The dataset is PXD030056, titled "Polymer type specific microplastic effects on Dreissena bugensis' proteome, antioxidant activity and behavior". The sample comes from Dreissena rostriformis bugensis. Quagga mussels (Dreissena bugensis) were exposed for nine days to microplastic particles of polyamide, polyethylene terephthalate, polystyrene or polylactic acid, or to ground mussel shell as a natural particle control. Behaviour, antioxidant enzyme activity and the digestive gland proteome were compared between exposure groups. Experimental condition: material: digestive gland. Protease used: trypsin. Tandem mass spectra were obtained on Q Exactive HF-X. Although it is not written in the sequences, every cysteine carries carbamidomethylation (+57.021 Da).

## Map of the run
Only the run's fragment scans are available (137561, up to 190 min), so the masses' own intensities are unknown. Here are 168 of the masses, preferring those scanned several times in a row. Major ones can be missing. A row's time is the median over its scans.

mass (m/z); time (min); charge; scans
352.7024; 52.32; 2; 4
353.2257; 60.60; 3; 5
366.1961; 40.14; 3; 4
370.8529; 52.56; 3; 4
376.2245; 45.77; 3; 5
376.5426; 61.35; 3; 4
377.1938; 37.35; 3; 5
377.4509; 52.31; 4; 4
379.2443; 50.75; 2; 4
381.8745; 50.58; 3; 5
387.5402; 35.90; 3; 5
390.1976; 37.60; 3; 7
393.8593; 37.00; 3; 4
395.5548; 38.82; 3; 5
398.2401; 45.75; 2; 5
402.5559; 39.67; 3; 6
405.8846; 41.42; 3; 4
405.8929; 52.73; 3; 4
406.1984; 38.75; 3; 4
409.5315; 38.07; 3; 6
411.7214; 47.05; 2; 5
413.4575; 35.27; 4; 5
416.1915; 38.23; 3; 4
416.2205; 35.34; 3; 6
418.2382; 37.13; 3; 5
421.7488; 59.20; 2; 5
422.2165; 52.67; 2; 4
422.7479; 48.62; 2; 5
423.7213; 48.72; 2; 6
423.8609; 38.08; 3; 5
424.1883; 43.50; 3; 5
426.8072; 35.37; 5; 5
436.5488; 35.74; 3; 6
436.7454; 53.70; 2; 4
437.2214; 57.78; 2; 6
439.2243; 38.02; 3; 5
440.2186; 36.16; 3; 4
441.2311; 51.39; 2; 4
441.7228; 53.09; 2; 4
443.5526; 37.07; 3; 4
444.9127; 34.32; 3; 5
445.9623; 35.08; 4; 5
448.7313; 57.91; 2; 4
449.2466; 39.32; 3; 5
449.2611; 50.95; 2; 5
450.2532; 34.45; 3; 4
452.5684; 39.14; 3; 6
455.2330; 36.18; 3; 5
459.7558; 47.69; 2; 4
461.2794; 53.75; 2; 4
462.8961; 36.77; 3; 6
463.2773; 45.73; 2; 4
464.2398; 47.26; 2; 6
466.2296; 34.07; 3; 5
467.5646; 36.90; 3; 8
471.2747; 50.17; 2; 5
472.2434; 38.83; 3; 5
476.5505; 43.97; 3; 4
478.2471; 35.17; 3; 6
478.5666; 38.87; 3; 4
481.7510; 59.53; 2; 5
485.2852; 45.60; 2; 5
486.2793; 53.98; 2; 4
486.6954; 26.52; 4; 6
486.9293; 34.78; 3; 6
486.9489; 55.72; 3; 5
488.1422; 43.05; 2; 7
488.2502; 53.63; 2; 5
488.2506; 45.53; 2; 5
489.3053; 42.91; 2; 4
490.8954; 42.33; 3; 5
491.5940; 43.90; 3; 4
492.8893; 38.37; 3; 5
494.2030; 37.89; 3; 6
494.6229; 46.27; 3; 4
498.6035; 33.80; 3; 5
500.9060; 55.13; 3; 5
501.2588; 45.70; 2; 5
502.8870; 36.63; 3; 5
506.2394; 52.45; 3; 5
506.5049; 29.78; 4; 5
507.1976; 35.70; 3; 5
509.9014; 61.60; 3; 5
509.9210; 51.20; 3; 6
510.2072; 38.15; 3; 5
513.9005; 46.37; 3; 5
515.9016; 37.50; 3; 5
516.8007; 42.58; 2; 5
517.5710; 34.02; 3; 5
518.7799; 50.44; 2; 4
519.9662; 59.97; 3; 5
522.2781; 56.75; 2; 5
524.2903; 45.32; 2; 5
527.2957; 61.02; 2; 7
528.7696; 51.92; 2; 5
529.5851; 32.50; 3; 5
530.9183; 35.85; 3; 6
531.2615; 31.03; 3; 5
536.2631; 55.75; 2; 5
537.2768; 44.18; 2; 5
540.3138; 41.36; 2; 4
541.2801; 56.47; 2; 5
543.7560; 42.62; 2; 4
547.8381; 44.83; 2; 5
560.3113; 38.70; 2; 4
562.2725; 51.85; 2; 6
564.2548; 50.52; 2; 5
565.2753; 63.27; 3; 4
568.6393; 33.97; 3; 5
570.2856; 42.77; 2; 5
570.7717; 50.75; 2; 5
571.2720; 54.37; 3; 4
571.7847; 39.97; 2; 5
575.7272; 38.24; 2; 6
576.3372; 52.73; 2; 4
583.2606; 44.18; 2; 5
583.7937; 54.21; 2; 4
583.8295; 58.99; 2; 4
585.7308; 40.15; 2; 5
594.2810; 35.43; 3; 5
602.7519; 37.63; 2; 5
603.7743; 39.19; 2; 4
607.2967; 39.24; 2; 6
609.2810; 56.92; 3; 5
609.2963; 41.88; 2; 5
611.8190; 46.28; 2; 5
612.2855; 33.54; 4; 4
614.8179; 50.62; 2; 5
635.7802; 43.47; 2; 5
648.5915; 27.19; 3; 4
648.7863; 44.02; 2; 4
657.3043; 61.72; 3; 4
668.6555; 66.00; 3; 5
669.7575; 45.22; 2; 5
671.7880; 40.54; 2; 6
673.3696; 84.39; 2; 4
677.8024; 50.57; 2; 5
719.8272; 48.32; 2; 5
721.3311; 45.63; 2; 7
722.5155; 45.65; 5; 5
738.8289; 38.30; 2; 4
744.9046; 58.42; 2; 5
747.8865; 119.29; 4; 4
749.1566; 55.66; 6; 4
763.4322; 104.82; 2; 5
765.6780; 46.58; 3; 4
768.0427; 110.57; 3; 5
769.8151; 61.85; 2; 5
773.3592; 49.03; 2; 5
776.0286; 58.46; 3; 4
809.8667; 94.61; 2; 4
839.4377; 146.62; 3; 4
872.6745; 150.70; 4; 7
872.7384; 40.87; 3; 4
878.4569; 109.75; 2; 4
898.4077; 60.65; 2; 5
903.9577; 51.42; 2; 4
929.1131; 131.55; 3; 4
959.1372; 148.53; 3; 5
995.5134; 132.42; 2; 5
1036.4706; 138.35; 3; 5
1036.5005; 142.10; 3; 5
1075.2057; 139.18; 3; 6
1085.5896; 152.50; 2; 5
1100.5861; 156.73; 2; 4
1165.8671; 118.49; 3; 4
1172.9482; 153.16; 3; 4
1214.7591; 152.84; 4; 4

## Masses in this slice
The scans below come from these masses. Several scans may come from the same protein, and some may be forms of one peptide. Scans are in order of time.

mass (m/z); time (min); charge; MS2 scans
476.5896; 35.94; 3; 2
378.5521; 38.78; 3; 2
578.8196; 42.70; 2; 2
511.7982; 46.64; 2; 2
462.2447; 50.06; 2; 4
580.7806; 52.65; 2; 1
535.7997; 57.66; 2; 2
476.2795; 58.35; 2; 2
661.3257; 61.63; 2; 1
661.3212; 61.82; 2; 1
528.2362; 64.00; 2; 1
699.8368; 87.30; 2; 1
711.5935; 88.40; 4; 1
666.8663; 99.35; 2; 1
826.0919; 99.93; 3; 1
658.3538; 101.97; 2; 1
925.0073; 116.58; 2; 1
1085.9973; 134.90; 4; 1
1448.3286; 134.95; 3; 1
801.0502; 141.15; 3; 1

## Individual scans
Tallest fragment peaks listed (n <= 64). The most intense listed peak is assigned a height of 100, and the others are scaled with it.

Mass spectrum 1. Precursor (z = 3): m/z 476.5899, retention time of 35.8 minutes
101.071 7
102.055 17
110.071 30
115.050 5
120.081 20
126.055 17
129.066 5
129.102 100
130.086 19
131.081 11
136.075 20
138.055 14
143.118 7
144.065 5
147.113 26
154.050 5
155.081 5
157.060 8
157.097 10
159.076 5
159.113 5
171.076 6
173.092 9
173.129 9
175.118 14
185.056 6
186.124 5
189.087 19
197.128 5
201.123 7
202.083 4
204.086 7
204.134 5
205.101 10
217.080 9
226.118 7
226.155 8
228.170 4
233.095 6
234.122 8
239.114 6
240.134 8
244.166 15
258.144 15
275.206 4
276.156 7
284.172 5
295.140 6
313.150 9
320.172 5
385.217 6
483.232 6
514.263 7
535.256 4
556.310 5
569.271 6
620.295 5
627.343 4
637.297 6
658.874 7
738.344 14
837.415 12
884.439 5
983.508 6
ID: SEVKVEQEITHK as its M+1 isotope
Certainty: 99%
Protein: Cullin-1 (DPMN_031808, A0A9D4M0M7, Dreissena polymorpha)
Identified fragments: 147.113 is y1 | 284.172 is y2 | 385.217 is y3 | 627.343 is y5 | 884.439 is y7 | 983.508 is y8 | 556.310 is y9++ | 217.080 is b2 | 129.102 is y1-H2O | 130.086 is y1-NH3 | 189.087 is a2 | 101.071 is imm Q | 102.055 is imm E | 110.071 is imm H

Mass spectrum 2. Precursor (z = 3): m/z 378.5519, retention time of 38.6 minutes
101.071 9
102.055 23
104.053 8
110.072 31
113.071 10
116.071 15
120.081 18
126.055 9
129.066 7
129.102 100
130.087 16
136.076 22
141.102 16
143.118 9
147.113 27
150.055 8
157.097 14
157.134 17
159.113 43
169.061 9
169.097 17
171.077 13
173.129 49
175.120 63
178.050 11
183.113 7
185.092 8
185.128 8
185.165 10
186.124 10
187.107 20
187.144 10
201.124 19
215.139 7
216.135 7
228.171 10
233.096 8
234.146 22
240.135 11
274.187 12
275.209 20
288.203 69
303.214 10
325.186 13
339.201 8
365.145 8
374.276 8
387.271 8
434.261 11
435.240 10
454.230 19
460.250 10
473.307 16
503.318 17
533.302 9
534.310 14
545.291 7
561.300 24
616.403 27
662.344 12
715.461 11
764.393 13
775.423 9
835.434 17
ID: ESTTVLEVKK
Certainty: 90%
Protein: Elongin-B (DPMN_012366, A0A9D4N6W4, Dreissena polymorpha)
Identified fragments: 147.113 is y1 | 275.209 is y2 | 374.276 is y3 | 503.318 is y4 | 616.403 is y5 | 129.102 is y1-H2O | 130.087 is y1-NH3 | 102.055 is a1

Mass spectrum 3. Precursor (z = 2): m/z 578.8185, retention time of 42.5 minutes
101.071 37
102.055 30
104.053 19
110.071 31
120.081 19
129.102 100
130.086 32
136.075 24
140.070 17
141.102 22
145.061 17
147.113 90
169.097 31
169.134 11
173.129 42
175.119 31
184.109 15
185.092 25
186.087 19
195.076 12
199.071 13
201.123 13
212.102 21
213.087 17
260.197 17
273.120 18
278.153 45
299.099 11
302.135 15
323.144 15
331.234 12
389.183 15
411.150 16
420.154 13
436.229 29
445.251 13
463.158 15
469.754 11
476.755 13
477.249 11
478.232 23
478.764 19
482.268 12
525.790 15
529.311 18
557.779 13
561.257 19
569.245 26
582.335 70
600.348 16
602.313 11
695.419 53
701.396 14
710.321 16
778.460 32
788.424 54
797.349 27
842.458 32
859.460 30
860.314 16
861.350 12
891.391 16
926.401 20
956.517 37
ID: TVPASTAGPTVR
Certainty: 99%
Protein: LsmAD domain-containing protein (DPMN_015578, A0A9D4NBT5, Dreissena polymorpha)
Identified fragments: 175.119 is y1 | 529.311 is y5 | 600.348 is y6 | 701.396 is y7 | 788.424 is y8 | 859.460 is y9 | 956.517 is y10 | 478.764 is y10++ | 201.123 is b2 | 582.335 is y6-H2O | 469.754 is y10-H2O++ | 173.129 is a2
Probable second peptide in the scan: QTESMTAEMK [z=2] - 147.113 is y1 | 278.153 is y2 | 478.232 is y4 | 710.321 is y6 | 797.349 is y7 | 926.401 is y8

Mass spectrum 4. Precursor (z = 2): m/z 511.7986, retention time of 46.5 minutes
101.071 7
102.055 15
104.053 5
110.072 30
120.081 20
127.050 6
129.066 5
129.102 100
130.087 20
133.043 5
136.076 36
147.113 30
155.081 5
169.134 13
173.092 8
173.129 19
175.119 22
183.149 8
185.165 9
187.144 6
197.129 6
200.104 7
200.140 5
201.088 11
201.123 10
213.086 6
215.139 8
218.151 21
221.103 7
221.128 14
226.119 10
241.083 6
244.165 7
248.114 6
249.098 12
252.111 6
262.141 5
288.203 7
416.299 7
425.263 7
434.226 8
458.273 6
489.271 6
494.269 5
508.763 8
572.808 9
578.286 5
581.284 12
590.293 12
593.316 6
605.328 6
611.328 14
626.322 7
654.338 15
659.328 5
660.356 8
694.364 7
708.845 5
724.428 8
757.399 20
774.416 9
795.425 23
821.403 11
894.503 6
ID: KVTIFTDAK
Certainty: 99%
Protein: Elongin-B (DPMN_012366, A0A9D4N6W4, Dreissena polymorpha)
Identified fragments: 147.113 is y1 | 218.151 is y2 | 434.226 is y4 | 581.284 is y5 | 795.425 is y7 | 894.503 is y8 | 129.102 is y1-H2O | 130.087 is y1-NH3 | 200.140 is y2-H2O | 201.123 is y2-NH3 | 120.081 is imm F

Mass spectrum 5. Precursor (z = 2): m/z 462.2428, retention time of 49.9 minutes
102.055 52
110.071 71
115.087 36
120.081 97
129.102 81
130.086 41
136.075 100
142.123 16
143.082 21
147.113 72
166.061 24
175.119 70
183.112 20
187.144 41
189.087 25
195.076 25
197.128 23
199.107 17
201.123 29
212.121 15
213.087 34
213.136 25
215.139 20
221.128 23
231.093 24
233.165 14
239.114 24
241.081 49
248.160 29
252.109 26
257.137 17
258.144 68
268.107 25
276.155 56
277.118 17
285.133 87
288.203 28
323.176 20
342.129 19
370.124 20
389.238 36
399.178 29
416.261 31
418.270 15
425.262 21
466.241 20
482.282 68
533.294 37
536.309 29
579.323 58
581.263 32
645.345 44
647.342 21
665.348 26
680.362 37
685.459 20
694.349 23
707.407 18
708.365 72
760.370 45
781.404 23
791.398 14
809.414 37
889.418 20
ID: AATFDAVTK
Certainty: 90%
Protein: Ras-related protein Rab (DPMN_187578, A0A9D4IAJ9, Dreissena polymorpha)
Identified fragments: 147.113 is y1 | 248.160 is y2 | 418.270 is y4 | 533.294 is y5 | 680.362 is y6 | 781.404 is y7 | 143.082 is b2 | 129.102 is y1-H2O | 130.086 is y1-NH3 | 201.123 is y4-NH3++ | 258.144 is y5-H2O++ | 115.087 is a2 | 120.081 is imm F
Probable second peptide in the scan: FHNPEDYGHLR [z=3] - 175.119 is y1 | 285.133 is b2 | 288.203 is y2 | 399.178 is b3 | 425.262 is y3 | 482.282 is y4 | 645.345 is y5 | 760.370 is y6 | 889.418 is y7

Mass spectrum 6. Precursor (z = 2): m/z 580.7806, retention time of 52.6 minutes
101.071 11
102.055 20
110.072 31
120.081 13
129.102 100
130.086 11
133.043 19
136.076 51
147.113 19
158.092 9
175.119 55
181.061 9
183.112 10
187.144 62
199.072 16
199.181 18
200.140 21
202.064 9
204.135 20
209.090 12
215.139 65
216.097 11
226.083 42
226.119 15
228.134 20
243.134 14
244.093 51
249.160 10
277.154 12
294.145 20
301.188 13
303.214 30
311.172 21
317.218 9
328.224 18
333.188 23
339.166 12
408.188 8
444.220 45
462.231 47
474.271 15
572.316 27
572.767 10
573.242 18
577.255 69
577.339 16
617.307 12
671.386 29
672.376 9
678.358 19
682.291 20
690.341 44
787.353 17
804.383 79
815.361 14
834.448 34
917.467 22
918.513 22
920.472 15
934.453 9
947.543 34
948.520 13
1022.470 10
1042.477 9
ID: ENINIDESAR
Certainty: 99%
Protein: Ras-related protein Rab (DPMN_187578, A0A9D4IAJ9, Dreissena polymorpha)
Identified fragments: 175.119 is y1 | 333.188 is y3 | 462.231 is y4 | 577.255 is y5 | 690.341 is y6 | 804.383 is y7 | 917.467 is y8 | 244.093 is b2 | 158.092 is y1-NH3 | 444.220 is y4-H2O | 787.353 is y7-NH3 | 226.083 is b2-H2O | 339.166 is b3-H2O | 102.055 is a1 | 216.097 is a2

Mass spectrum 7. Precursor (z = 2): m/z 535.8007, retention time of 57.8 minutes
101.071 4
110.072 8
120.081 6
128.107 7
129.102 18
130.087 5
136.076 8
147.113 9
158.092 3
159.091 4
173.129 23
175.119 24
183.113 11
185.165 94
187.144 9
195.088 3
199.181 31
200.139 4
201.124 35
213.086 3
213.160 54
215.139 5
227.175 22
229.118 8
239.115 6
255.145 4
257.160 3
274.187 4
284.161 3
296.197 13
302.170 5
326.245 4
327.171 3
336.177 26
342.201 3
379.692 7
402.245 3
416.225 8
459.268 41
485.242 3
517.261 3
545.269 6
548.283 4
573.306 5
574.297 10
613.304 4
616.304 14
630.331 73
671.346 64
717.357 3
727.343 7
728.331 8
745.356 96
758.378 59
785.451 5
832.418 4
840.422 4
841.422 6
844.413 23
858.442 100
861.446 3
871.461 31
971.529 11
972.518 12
ID: LLVEAEGSPR
Certainty: 90%
Protein: Uncharacterized protein (DPMN_036568, A0A9D4M9N4, Dreissena polymorpha)
Identified fragments: 175.119 is y1 | 416.225 is y4 | 545.269 is y5 | 616.304 is y6 | 745.356 is y7 | 844.413 is y8 | 227.175 is b2 | 326.245 is b3 | 158.092 is y1-NH3 | 255.145 is y2-NH3 | 727.343 is y7-H2O | 199.181 is a2 | 342.201 is internal LVE
Probable second peptide in the scan: VTISPDGGVAR [z=2] - 201.124 is b2 | 402.245 is y4 | 459.268 is y5 | 574.297 is y6 | 671.346 is y7 | 758.378 is y8 | 871.461 is y9 | 972.518 is y10

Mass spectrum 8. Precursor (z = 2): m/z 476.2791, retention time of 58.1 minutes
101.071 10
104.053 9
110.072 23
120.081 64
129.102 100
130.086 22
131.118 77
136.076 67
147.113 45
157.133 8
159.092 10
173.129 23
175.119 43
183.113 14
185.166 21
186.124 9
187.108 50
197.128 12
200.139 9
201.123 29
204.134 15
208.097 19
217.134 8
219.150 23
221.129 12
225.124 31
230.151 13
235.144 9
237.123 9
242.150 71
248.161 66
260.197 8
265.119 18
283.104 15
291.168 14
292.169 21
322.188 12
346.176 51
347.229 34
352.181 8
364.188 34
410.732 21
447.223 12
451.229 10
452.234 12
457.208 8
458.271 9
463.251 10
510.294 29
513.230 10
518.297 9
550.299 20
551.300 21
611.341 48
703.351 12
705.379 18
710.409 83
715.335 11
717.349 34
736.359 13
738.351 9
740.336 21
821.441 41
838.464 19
ID: GLAVTYVTK
Certainty: 99%
Protein: Ribosomal RNA-processing protein 4 (DPMN_064102, A0A9D4CD02, Dreissena polymorpha)
Identified fragments: 147.113 is y1 | 248.161 is y2 | 347.229 is y3 | 510.294 is y4 | 611.341 is y5 | 710.409 is y6 | 242.150 is b3 | 129.102 is y1-H2O | 130.086 is y1-NH3 | 230.151 is y2-H2O | 346.176 is internal VTY-H2O | 364.188 is internal VTY | 136.076 is imm Y

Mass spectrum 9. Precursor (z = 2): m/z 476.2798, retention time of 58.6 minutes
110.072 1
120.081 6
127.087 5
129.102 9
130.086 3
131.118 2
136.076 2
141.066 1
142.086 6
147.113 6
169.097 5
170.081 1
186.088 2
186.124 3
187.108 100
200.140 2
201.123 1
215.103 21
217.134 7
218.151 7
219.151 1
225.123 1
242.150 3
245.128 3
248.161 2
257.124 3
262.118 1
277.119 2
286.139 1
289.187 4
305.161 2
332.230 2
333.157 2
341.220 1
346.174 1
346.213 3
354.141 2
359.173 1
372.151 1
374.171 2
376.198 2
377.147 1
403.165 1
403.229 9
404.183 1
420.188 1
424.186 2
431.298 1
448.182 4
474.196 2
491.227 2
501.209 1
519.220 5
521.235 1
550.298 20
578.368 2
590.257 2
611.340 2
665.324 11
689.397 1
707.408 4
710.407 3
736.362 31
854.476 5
The same precursor as scan 8 and at about the same time. Recurring here: scan 8's b3, y1, y2, y5 and y6.
ID: GLAVTYVTK
Certainty: 90%
Protein: Ribosomal RNA-processing protein 4 (DPMN_064102, A0A9D4CD02, Dreissena polymorpha)
Identified fragments: 147.113 is y1 | 248.161 is y2 | 611.340 is y5 | 710.407 is y6 | 242.150 is b3 | 341.220 is b4 | 129.102 is y1-H2O | 130.086 is y1-NH3 | 136.076 is imm Y

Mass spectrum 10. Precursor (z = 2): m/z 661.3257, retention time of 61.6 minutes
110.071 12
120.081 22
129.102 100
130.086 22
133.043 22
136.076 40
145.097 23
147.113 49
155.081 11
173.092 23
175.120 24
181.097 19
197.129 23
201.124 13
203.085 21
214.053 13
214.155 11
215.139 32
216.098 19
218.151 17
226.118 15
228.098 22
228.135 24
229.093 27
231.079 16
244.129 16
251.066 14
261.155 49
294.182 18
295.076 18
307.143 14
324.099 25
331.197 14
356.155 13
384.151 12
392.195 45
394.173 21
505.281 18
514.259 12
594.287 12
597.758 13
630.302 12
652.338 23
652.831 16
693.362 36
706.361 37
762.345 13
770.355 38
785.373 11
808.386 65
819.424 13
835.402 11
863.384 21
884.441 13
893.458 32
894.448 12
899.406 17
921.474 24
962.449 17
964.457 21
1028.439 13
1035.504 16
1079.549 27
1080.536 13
ID: ATNNLDSTIMNK
Certainty: 99%
Protein: Uncharacterized protein (DPMN_036568, A0A9D4M9N4, Dreissena polymorpha)
Identified fragments: 147.113 is y1 | 261.155 is y2 | 392.195 is y3 | 505.281 is y4 | 693.362 is y6 | 808.386 is y7 | 921.474 is y8 | 1035.504 is y9 | 173.092 is b2 | 514.259 is b5 | 129.102 is y1-H2O | 130.086 is y1-NH3 | 244.129 is y2-NH3 | 155.081 is b2-H2O | 384.151 is b4-NH3 | 145.097 is a2

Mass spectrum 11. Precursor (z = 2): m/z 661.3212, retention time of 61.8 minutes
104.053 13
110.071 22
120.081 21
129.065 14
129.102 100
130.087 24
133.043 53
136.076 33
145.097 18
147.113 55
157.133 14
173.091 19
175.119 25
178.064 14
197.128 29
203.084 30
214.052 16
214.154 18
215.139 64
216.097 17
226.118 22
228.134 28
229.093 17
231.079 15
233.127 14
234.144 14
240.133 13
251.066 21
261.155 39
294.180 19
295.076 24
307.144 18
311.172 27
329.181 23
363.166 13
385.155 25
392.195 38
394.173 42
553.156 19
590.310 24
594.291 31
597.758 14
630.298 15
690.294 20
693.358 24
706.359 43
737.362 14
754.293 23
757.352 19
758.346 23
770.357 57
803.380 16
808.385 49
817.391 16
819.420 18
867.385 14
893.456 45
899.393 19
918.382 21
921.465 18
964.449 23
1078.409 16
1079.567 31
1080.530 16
Same precursor as scan 10 and at about the same time. Shared peaks include scan 10's b2, y1, y2, y3, y6, y7 and y8.
ID: ATNNLDSTIMNK
Certainty: 99%
Protein: Uncharacterized protein (DPMN_036568, A0A9D4M9N4, Dreissena polymorpha)
Identified fragments: 147.113 is y1 | 261.155 is y2 | 392.195 is y3 | 693.358 is y6 | 808.385 is y7 | 921.465 is y8 | 173.091 is b2 | 129.102 is y1-H2O | 130.087 is y1-NH3 | 145.097 is a2 | 104.053 is imm M

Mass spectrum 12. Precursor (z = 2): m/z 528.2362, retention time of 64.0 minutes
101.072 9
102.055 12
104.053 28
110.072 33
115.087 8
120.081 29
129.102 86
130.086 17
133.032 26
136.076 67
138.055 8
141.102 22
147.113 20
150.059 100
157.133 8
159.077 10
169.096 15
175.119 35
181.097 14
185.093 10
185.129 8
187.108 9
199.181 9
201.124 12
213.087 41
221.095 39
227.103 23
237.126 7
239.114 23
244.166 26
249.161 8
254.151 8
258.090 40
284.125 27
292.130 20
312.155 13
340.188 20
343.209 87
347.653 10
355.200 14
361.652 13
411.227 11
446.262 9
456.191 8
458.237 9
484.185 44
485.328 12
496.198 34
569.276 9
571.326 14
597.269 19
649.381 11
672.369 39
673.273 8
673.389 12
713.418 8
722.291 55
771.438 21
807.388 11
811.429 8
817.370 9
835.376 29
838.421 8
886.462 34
ID: unknown

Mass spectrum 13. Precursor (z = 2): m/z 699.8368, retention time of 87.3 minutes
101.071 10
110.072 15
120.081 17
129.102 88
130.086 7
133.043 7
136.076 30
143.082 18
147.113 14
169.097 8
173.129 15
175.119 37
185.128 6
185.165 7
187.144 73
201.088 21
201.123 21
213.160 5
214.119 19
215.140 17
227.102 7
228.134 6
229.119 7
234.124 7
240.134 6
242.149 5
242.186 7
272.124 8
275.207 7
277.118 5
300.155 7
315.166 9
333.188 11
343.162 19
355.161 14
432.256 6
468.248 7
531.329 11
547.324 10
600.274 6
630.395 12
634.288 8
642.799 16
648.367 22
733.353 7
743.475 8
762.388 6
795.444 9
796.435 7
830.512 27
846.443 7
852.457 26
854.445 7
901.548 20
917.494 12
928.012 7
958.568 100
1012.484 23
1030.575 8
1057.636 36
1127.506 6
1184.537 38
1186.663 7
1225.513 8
ID: TLGDCGFTSLTAR
Certainty: 99%
Protein: Elongin-B (DPMN_012366, A0A9D4N6W4, Dreissena polymorpha)
Identified fragments: 175.119 is y1 | 547.324 is y5 | 648.367 is y6 | 795.444 is y7 | 852.457 is y8 | 1012.484 is y9 | 1127.506 is y10 | 1184.537 is y11 | 215.140 is b2 | 187.144 is a2 | 120.081 is imm F | 133.043 is imm C(cam)
Probable second peptide in the scan: AAAEVGASLVVVGTR [z=2] - 143.082 is b2 | 214.119 is b3 | 333.188 is y3 | 343.162 is b4 | 432.256 is y4 | 531.329 is y5 | 630.395 is y6 | 743.475 is y7 | 830.512 is y8 | 901.548 is y9 | 958.568 is y10 | 1057.636 is y11

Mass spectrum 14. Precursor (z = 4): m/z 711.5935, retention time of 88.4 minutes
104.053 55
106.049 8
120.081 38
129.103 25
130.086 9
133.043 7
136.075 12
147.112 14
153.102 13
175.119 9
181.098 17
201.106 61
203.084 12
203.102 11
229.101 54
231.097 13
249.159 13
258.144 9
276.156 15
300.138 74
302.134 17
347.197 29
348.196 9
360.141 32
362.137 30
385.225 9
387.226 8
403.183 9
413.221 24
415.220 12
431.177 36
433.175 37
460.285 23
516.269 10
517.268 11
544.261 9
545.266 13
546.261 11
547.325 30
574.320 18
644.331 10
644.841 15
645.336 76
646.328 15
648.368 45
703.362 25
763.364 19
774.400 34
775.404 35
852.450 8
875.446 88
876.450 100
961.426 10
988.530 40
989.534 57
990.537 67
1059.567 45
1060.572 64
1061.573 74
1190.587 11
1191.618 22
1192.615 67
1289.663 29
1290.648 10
Relative to scan 13, the neutral mass is about 1444.69 Da heavier. The peaks in common include scan 13's y1, y5, y6 and y8.
ID: LYKDDQPLDDNKTLGDCGFTSLTAR
Certainty: 90%
Protein: Elongin-B (DPMN_012366, A0A9D4N6W4, Dreissena polymorpha)
Identified fragments: 175.119 is y1 | 347.197 is y3 | 460.285 is y4 | 547.325 is y5 | 648.368 is y6 | 852.450 is y8 | 763.364 is b6 | 249.159 is a2 | 120.081 is imm F | 133.043 is imm C(cam) | 136.075 is imm Y

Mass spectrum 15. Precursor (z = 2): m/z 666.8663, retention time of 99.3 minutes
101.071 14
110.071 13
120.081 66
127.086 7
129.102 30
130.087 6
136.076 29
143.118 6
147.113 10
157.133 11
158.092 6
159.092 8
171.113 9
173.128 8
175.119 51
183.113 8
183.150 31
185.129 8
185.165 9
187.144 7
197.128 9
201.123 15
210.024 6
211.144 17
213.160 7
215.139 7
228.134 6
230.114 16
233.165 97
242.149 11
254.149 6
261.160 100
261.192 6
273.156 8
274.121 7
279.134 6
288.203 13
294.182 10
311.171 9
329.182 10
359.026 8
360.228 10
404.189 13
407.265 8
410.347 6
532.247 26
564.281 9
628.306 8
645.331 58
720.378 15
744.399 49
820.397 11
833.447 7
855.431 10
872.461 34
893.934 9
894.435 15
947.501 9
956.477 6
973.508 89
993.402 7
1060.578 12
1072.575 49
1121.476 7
ID: FLVTQVLQNDR
Certainty: 99%
Protein: Ras-related protein Rab (DPMN_187578, A0A9D4IAJ9, Dreissena polymorpha)
Identified fragments: 175.119 is y1 | 404.189 is y3 | 532.247 is y4 | 645.331 is y5 | 744.399 is y6 | 872.461 is y7 | 973.508 is y8 | 1072.575 is y9 | 261.160 is b2 | 360.228 is b3 | 158.092 is y1-NH3 | 628.306 is y5-NH3 | 855.431 is y7-NH3 | 956.477 is y8-NH3 | 233.165 is a2 | 173.128 is internal VT-CO | 183.113 is internal VT-H2O | 185.165 is internal LV-CO | 201.123 is internal VT | 213.160 is internal LV | 228.134 is internal QV | 230.114 is internal TQ | 242.149 is internal LQ | 311.171 is internal VTQ-H2O | 329.182 is internal VTQ | 101.071 is imm Q | 120.081 is imm F

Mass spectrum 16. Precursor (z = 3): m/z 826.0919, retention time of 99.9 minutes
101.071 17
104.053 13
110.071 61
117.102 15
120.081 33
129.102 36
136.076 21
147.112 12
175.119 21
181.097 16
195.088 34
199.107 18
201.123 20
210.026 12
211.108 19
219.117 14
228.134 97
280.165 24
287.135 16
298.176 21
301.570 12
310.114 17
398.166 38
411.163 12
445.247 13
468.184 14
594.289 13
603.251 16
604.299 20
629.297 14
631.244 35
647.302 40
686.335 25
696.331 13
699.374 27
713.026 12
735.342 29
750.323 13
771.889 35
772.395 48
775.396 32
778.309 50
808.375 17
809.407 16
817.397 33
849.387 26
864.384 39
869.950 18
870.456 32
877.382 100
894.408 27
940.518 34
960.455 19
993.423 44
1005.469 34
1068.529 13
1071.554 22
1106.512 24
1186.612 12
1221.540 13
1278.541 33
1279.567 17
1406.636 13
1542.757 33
ID: VQLPDGQPVPCVLLANKCDQPK
Certainty: 90%
Protein: Ras-related protein Rab (DPMN_187578, A0A9D4IAJ9, Dreissena polymorpha)
Identified fragments: 147.112 is y1 | 960.455 is y8 | 1186.612 is y10 | 771.889 is y13++ | 869.950 is y15++ | 1068.529 is y19++ | 228.134 is b2 | 129.102 is y1-H2O | 211.108 is b2-NH3 | 101.071 is imm Q | 772.395 is y13++ 13C | 870.456 is y15++ 13C
Probable second peptide in the scan: RKLEGDIGAMQGDLEEMSNEVR [z=3] - 175.119 is y1 | 604.299 is y5 | 699.374 is b6 | 735.342 is y6 | 864.384 is y7 | 940.518 is b9 | 993.423 is y8 | 1071.554 is b10 | 1106.512 is y9 | 1221.540 is y10

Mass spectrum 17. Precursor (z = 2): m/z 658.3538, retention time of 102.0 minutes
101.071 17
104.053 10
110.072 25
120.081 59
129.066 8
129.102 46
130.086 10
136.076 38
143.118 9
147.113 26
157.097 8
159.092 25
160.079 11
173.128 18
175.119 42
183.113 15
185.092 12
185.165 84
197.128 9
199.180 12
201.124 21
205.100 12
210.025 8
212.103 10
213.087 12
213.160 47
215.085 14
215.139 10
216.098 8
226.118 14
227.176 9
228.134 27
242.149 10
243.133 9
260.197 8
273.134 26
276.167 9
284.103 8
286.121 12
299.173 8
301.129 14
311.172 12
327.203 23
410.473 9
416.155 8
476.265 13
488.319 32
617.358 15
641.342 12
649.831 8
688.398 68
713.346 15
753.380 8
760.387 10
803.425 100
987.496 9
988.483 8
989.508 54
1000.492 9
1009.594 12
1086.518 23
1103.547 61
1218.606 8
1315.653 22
ID: VLNWDAETIVR
Certainty: 99%
Protein: Ras-related protein Rab (DPMN_187578, A0A9D4IAJ9, Dreissena polymorpha)
Identified fragments: 175.119 is y1 | 488.319 is y4 | 617.358 is y5 | 688.398 is y6 | 803.425 is y7 | 989.508 is y8 | 1103.547 is y9 | 213.160 is b2 | 327.203 is b3 | 1086.518 is y9-NH3 | 185.165 is a2 | 197.128 is internal TI-H2O | 215.139 is internal TI | 228.134 is internal LN | 273.134 is internal NW-CO | 301.129 is internal NW | 416.155 is internal NWD | 159.092 is imm W

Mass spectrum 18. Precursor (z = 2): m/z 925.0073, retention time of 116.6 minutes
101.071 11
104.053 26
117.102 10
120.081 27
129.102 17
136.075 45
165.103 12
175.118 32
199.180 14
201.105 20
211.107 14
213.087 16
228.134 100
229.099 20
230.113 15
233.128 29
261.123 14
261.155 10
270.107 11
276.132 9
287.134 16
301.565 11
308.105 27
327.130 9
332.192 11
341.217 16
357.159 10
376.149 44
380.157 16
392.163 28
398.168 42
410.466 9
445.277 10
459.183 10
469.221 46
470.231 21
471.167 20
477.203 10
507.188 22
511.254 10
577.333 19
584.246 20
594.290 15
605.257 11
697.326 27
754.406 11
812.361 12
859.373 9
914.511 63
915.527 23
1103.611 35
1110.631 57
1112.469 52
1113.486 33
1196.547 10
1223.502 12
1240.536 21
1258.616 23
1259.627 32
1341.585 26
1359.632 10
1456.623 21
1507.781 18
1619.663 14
ID: VQLPDGQPVPCVLLANK as its M+1 isotope
Certainty: 90%
Protein: Ras-related protein Rab (DPMN_187578, A0A9D4IAJ9, Dreissena polymorpha)
Identified fragments: 261.155 is y2 | 332.192 is y3 | 445.277 is y4 | 914.511 is y8 | 1110.631 is y10 | 1507.781 is y14 | 754.406 is y14++ | 228.134 is b2 | 341.217 is b3 | 129.102 is y1-H2O | 211.107 is b2-NH3 | 270.107 is internal PDG | 357.159 is internal VPC | 398.168 is internal PDGQ | 594.290 is internal PDGQPV | 101.071 is imm Q

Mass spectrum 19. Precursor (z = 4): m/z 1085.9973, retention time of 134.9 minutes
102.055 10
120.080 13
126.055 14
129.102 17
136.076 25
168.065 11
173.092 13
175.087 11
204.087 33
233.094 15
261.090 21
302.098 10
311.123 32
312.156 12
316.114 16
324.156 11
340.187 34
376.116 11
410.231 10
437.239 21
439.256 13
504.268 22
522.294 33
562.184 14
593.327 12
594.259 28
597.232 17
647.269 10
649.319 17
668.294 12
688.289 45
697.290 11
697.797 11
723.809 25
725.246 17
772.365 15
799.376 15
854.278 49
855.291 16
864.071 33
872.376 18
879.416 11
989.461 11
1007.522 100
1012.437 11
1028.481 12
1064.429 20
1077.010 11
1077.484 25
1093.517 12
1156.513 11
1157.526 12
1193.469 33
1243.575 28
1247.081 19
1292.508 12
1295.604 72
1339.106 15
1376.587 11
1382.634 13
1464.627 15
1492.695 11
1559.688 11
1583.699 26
ID: MEDGEYEPLEVTALSSPPELPDVMKPQDSPSTHAQEQTAS
Certainty: 90%
Protein: Elongin-B (DPMN_012366, A0A9D4N6W4, Dreissena polymorpha)
Identified fragments: 1156.513 is y11 | 1243.575 is y12 | 1583.699 is y15 | 1077.484 is y20++ | 799.376 is y22+++ | 1247.081 is y23++ | 1295.604 is y24++ | 864.071 is y24+++ | 1339.106 is y25++ | 1382.634 is y26++ | 261.090 is b2 | 376.116 is b3 | 562.184 is b5 | 725.246 is b6 | 854.278 is b7 | 1064.429 is b9 | 1193.469 is b10 | 1464.627 is b13 | 1559.688 is b14-H2O | 233.094 is a2 | 302.098 is internal EDG | 312.156 is internal PDV | 324.156 is internal PPE | 340.187 is internal EPL | 437.239 is internal PPEL | 439.256 is internal PLEV | 649.319 is internal PPELPD | 102.055 is imm E | 136.076 is imm Y | 1157.526 is y11 13C

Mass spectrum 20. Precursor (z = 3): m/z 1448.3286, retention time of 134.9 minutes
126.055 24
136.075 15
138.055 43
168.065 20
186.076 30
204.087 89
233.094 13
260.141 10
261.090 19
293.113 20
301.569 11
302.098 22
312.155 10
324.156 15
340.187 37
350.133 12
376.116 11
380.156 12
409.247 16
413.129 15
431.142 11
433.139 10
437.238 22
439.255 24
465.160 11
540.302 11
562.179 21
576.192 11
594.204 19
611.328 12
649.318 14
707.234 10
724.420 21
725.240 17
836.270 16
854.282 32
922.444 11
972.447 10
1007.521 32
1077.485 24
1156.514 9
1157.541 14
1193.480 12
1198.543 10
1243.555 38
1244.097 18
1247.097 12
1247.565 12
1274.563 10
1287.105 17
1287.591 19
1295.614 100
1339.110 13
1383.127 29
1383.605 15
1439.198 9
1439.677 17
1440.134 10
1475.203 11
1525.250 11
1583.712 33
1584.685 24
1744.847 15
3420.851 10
ID: MEDGEYEPLEVTALSSPPELPDVMKPQDSPSTHAQEQTAS as its M+2 isotope
Certainty: 85%
Protein: Elongin-B (DPMN_012366, A0A9D4N6W4, Dreissena polymorpha)
Identified fragments: 972.447 is y9 | 1156.514 is y11 | 1243.555 is y12 | 1583.712 is y15 | 1077.485 is y20++ | 1198.543 is y22++ | 1247.097 is y23++ | 1295.614 is y24++ | 1339.110 is y25++ | 1439.198 is y27++ | 1525.250 is y29++ | 261.090 is b2 | 376.116 is b3 | 433.139 is b4 | 562.179 is b5 | 725.240 is b6 | 854.282 is b7 | 1193.480 is b10 | 1287.105 is y24-NH3++ | 707.234 is b6-H2O | 836.270 is b7-H2O | 233.094 is a2 | 302.098 is internal EDG | 312.155 is internal PDV | 324.156 is internal PPE | 340.187 is internal EPL | 350.133 is internal GEY | 431.142 is internal EDGE | 437.238 is internal PPEL | 439.255 is internal PLEV | 465.160 is internal DGEY | 540.302 is internal PLEVT | 649.318 is internal PPELPD | 136.075 is imm Y

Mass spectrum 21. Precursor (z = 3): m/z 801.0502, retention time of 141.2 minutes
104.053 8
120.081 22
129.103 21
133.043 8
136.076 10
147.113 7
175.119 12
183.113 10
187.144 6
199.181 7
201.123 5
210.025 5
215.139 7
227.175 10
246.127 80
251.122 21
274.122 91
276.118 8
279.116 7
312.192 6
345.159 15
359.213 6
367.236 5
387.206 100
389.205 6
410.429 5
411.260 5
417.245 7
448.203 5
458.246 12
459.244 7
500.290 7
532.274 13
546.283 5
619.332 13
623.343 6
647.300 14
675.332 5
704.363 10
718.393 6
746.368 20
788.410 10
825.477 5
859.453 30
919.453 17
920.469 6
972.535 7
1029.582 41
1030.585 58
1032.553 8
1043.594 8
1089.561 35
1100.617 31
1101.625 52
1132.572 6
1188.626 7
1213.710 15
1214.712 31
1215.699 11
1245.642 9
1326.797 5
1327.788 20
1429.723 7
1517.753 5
ID: no confident match

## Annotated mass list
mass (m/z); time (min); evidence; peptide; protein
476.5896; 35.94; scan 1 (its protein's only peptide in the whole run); SEVKVEQEITHK as its M+1 isotope; Cullin-1 (A0A9D4M0M7) (rests on one peptide)
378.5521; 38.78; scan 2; ESTTVLEVKK; Elongin-B (A0A9D4N6W4)
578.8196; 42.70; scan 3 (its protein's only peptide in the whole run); TVPASTAGPTVR; LsmAD domain-containing protein (A0A9D4NBT5) (rests on one peptide)
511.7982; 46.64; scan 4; KVTIFTDAK; Elongin-B (A0A9D4N6W4)
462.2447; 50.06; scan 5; AATFDAVTK; Ras-related protein Rab (A0A9D4IAJ9)
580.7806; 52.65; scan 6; ENINIDESAR; Ras-related protein Rab (A0A9D4IAJ9)
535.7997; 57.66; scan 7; LLVEAEGSPR; Uncharacterized protein (A0A9D4M9N4)
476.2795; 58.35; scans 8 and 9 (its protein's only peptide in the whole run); GLAVTYVTK; Ribosomal RNA-processing protein 4 (A0A9D4CD02) (rests on one peptide)
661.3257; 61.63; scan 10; ATNNLDSTIMNK; Uncharacterized protein (A0A9D4M9N4)
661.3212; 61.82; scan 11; ATNNLDSTIMNK; Uncharacterized protein (A0A9D4M9N4)
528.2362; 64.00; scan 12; unknown; -
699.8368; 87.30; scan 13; TLGDCGFTSLTAR; Elongin-B (A0A9D4N6W4)
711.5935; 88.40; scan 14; LYKDDQPLDDNKTLGDCGFTSLTAR; Elongin-B (A0A9D4N6W4)
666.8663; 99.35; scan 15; FLVTQVLQNDR; Ras-related protein Rab (A0A9D4IAJ9)
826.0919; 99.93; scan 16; VQLPDGQPVPCVLLANKCDQPK; Ras-related protein Rab (A0A9D4IAJ9)
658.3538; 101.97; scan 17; VLNWDAETIVR; Ras-related protein Rab (A0A9D4IAJ9)
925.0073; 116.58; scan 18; VQLPDGQPVPCVLLANK as its M+1 isotope; Ras-related protein Rab (A0A9D4IAJ9)
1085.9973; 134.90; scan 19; MEDGEYEPLEVTALSSPPELPDVMKPQDSPSTHAQEQTAS; Elongin-B (A0A9D4N6W4)
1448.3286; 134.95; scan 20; MEDGEYEPLEVTALSSPPELPDVMKPQDSPSTHAQEQTAS as its M+2 isotope; Elongin-B (A0A9D4N6W4)
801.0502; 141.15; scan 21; unknown; -

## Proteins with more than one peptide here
- Scans 2, 4, 13, 14, 19 and 20: 5 peptides of Elongin-B (DPMN_012366, A0A9D4N6W4, Dreissena polymorpha). These scans cover residues 11-29, 44-68 and 81-120 of its 120 residues.
- Scans 5, 6, 15, 16, 17 and 18: 6 peptides of Ras-related protein Rab (DPMN_187578, A0A9D4IAJ9, Dreissena polymorpha). These scans cover residues 52-62, 97-105, 114-135 and 164-184 of its 215 residues.
- Scans 7, 10 and 11: 2 peptides of Uncharacterized protein (DPMN_036568, A0A9D4M9N4, Dreissena polymorpha). These scans cover residues 225-234 and 315-326 of its 789 residues.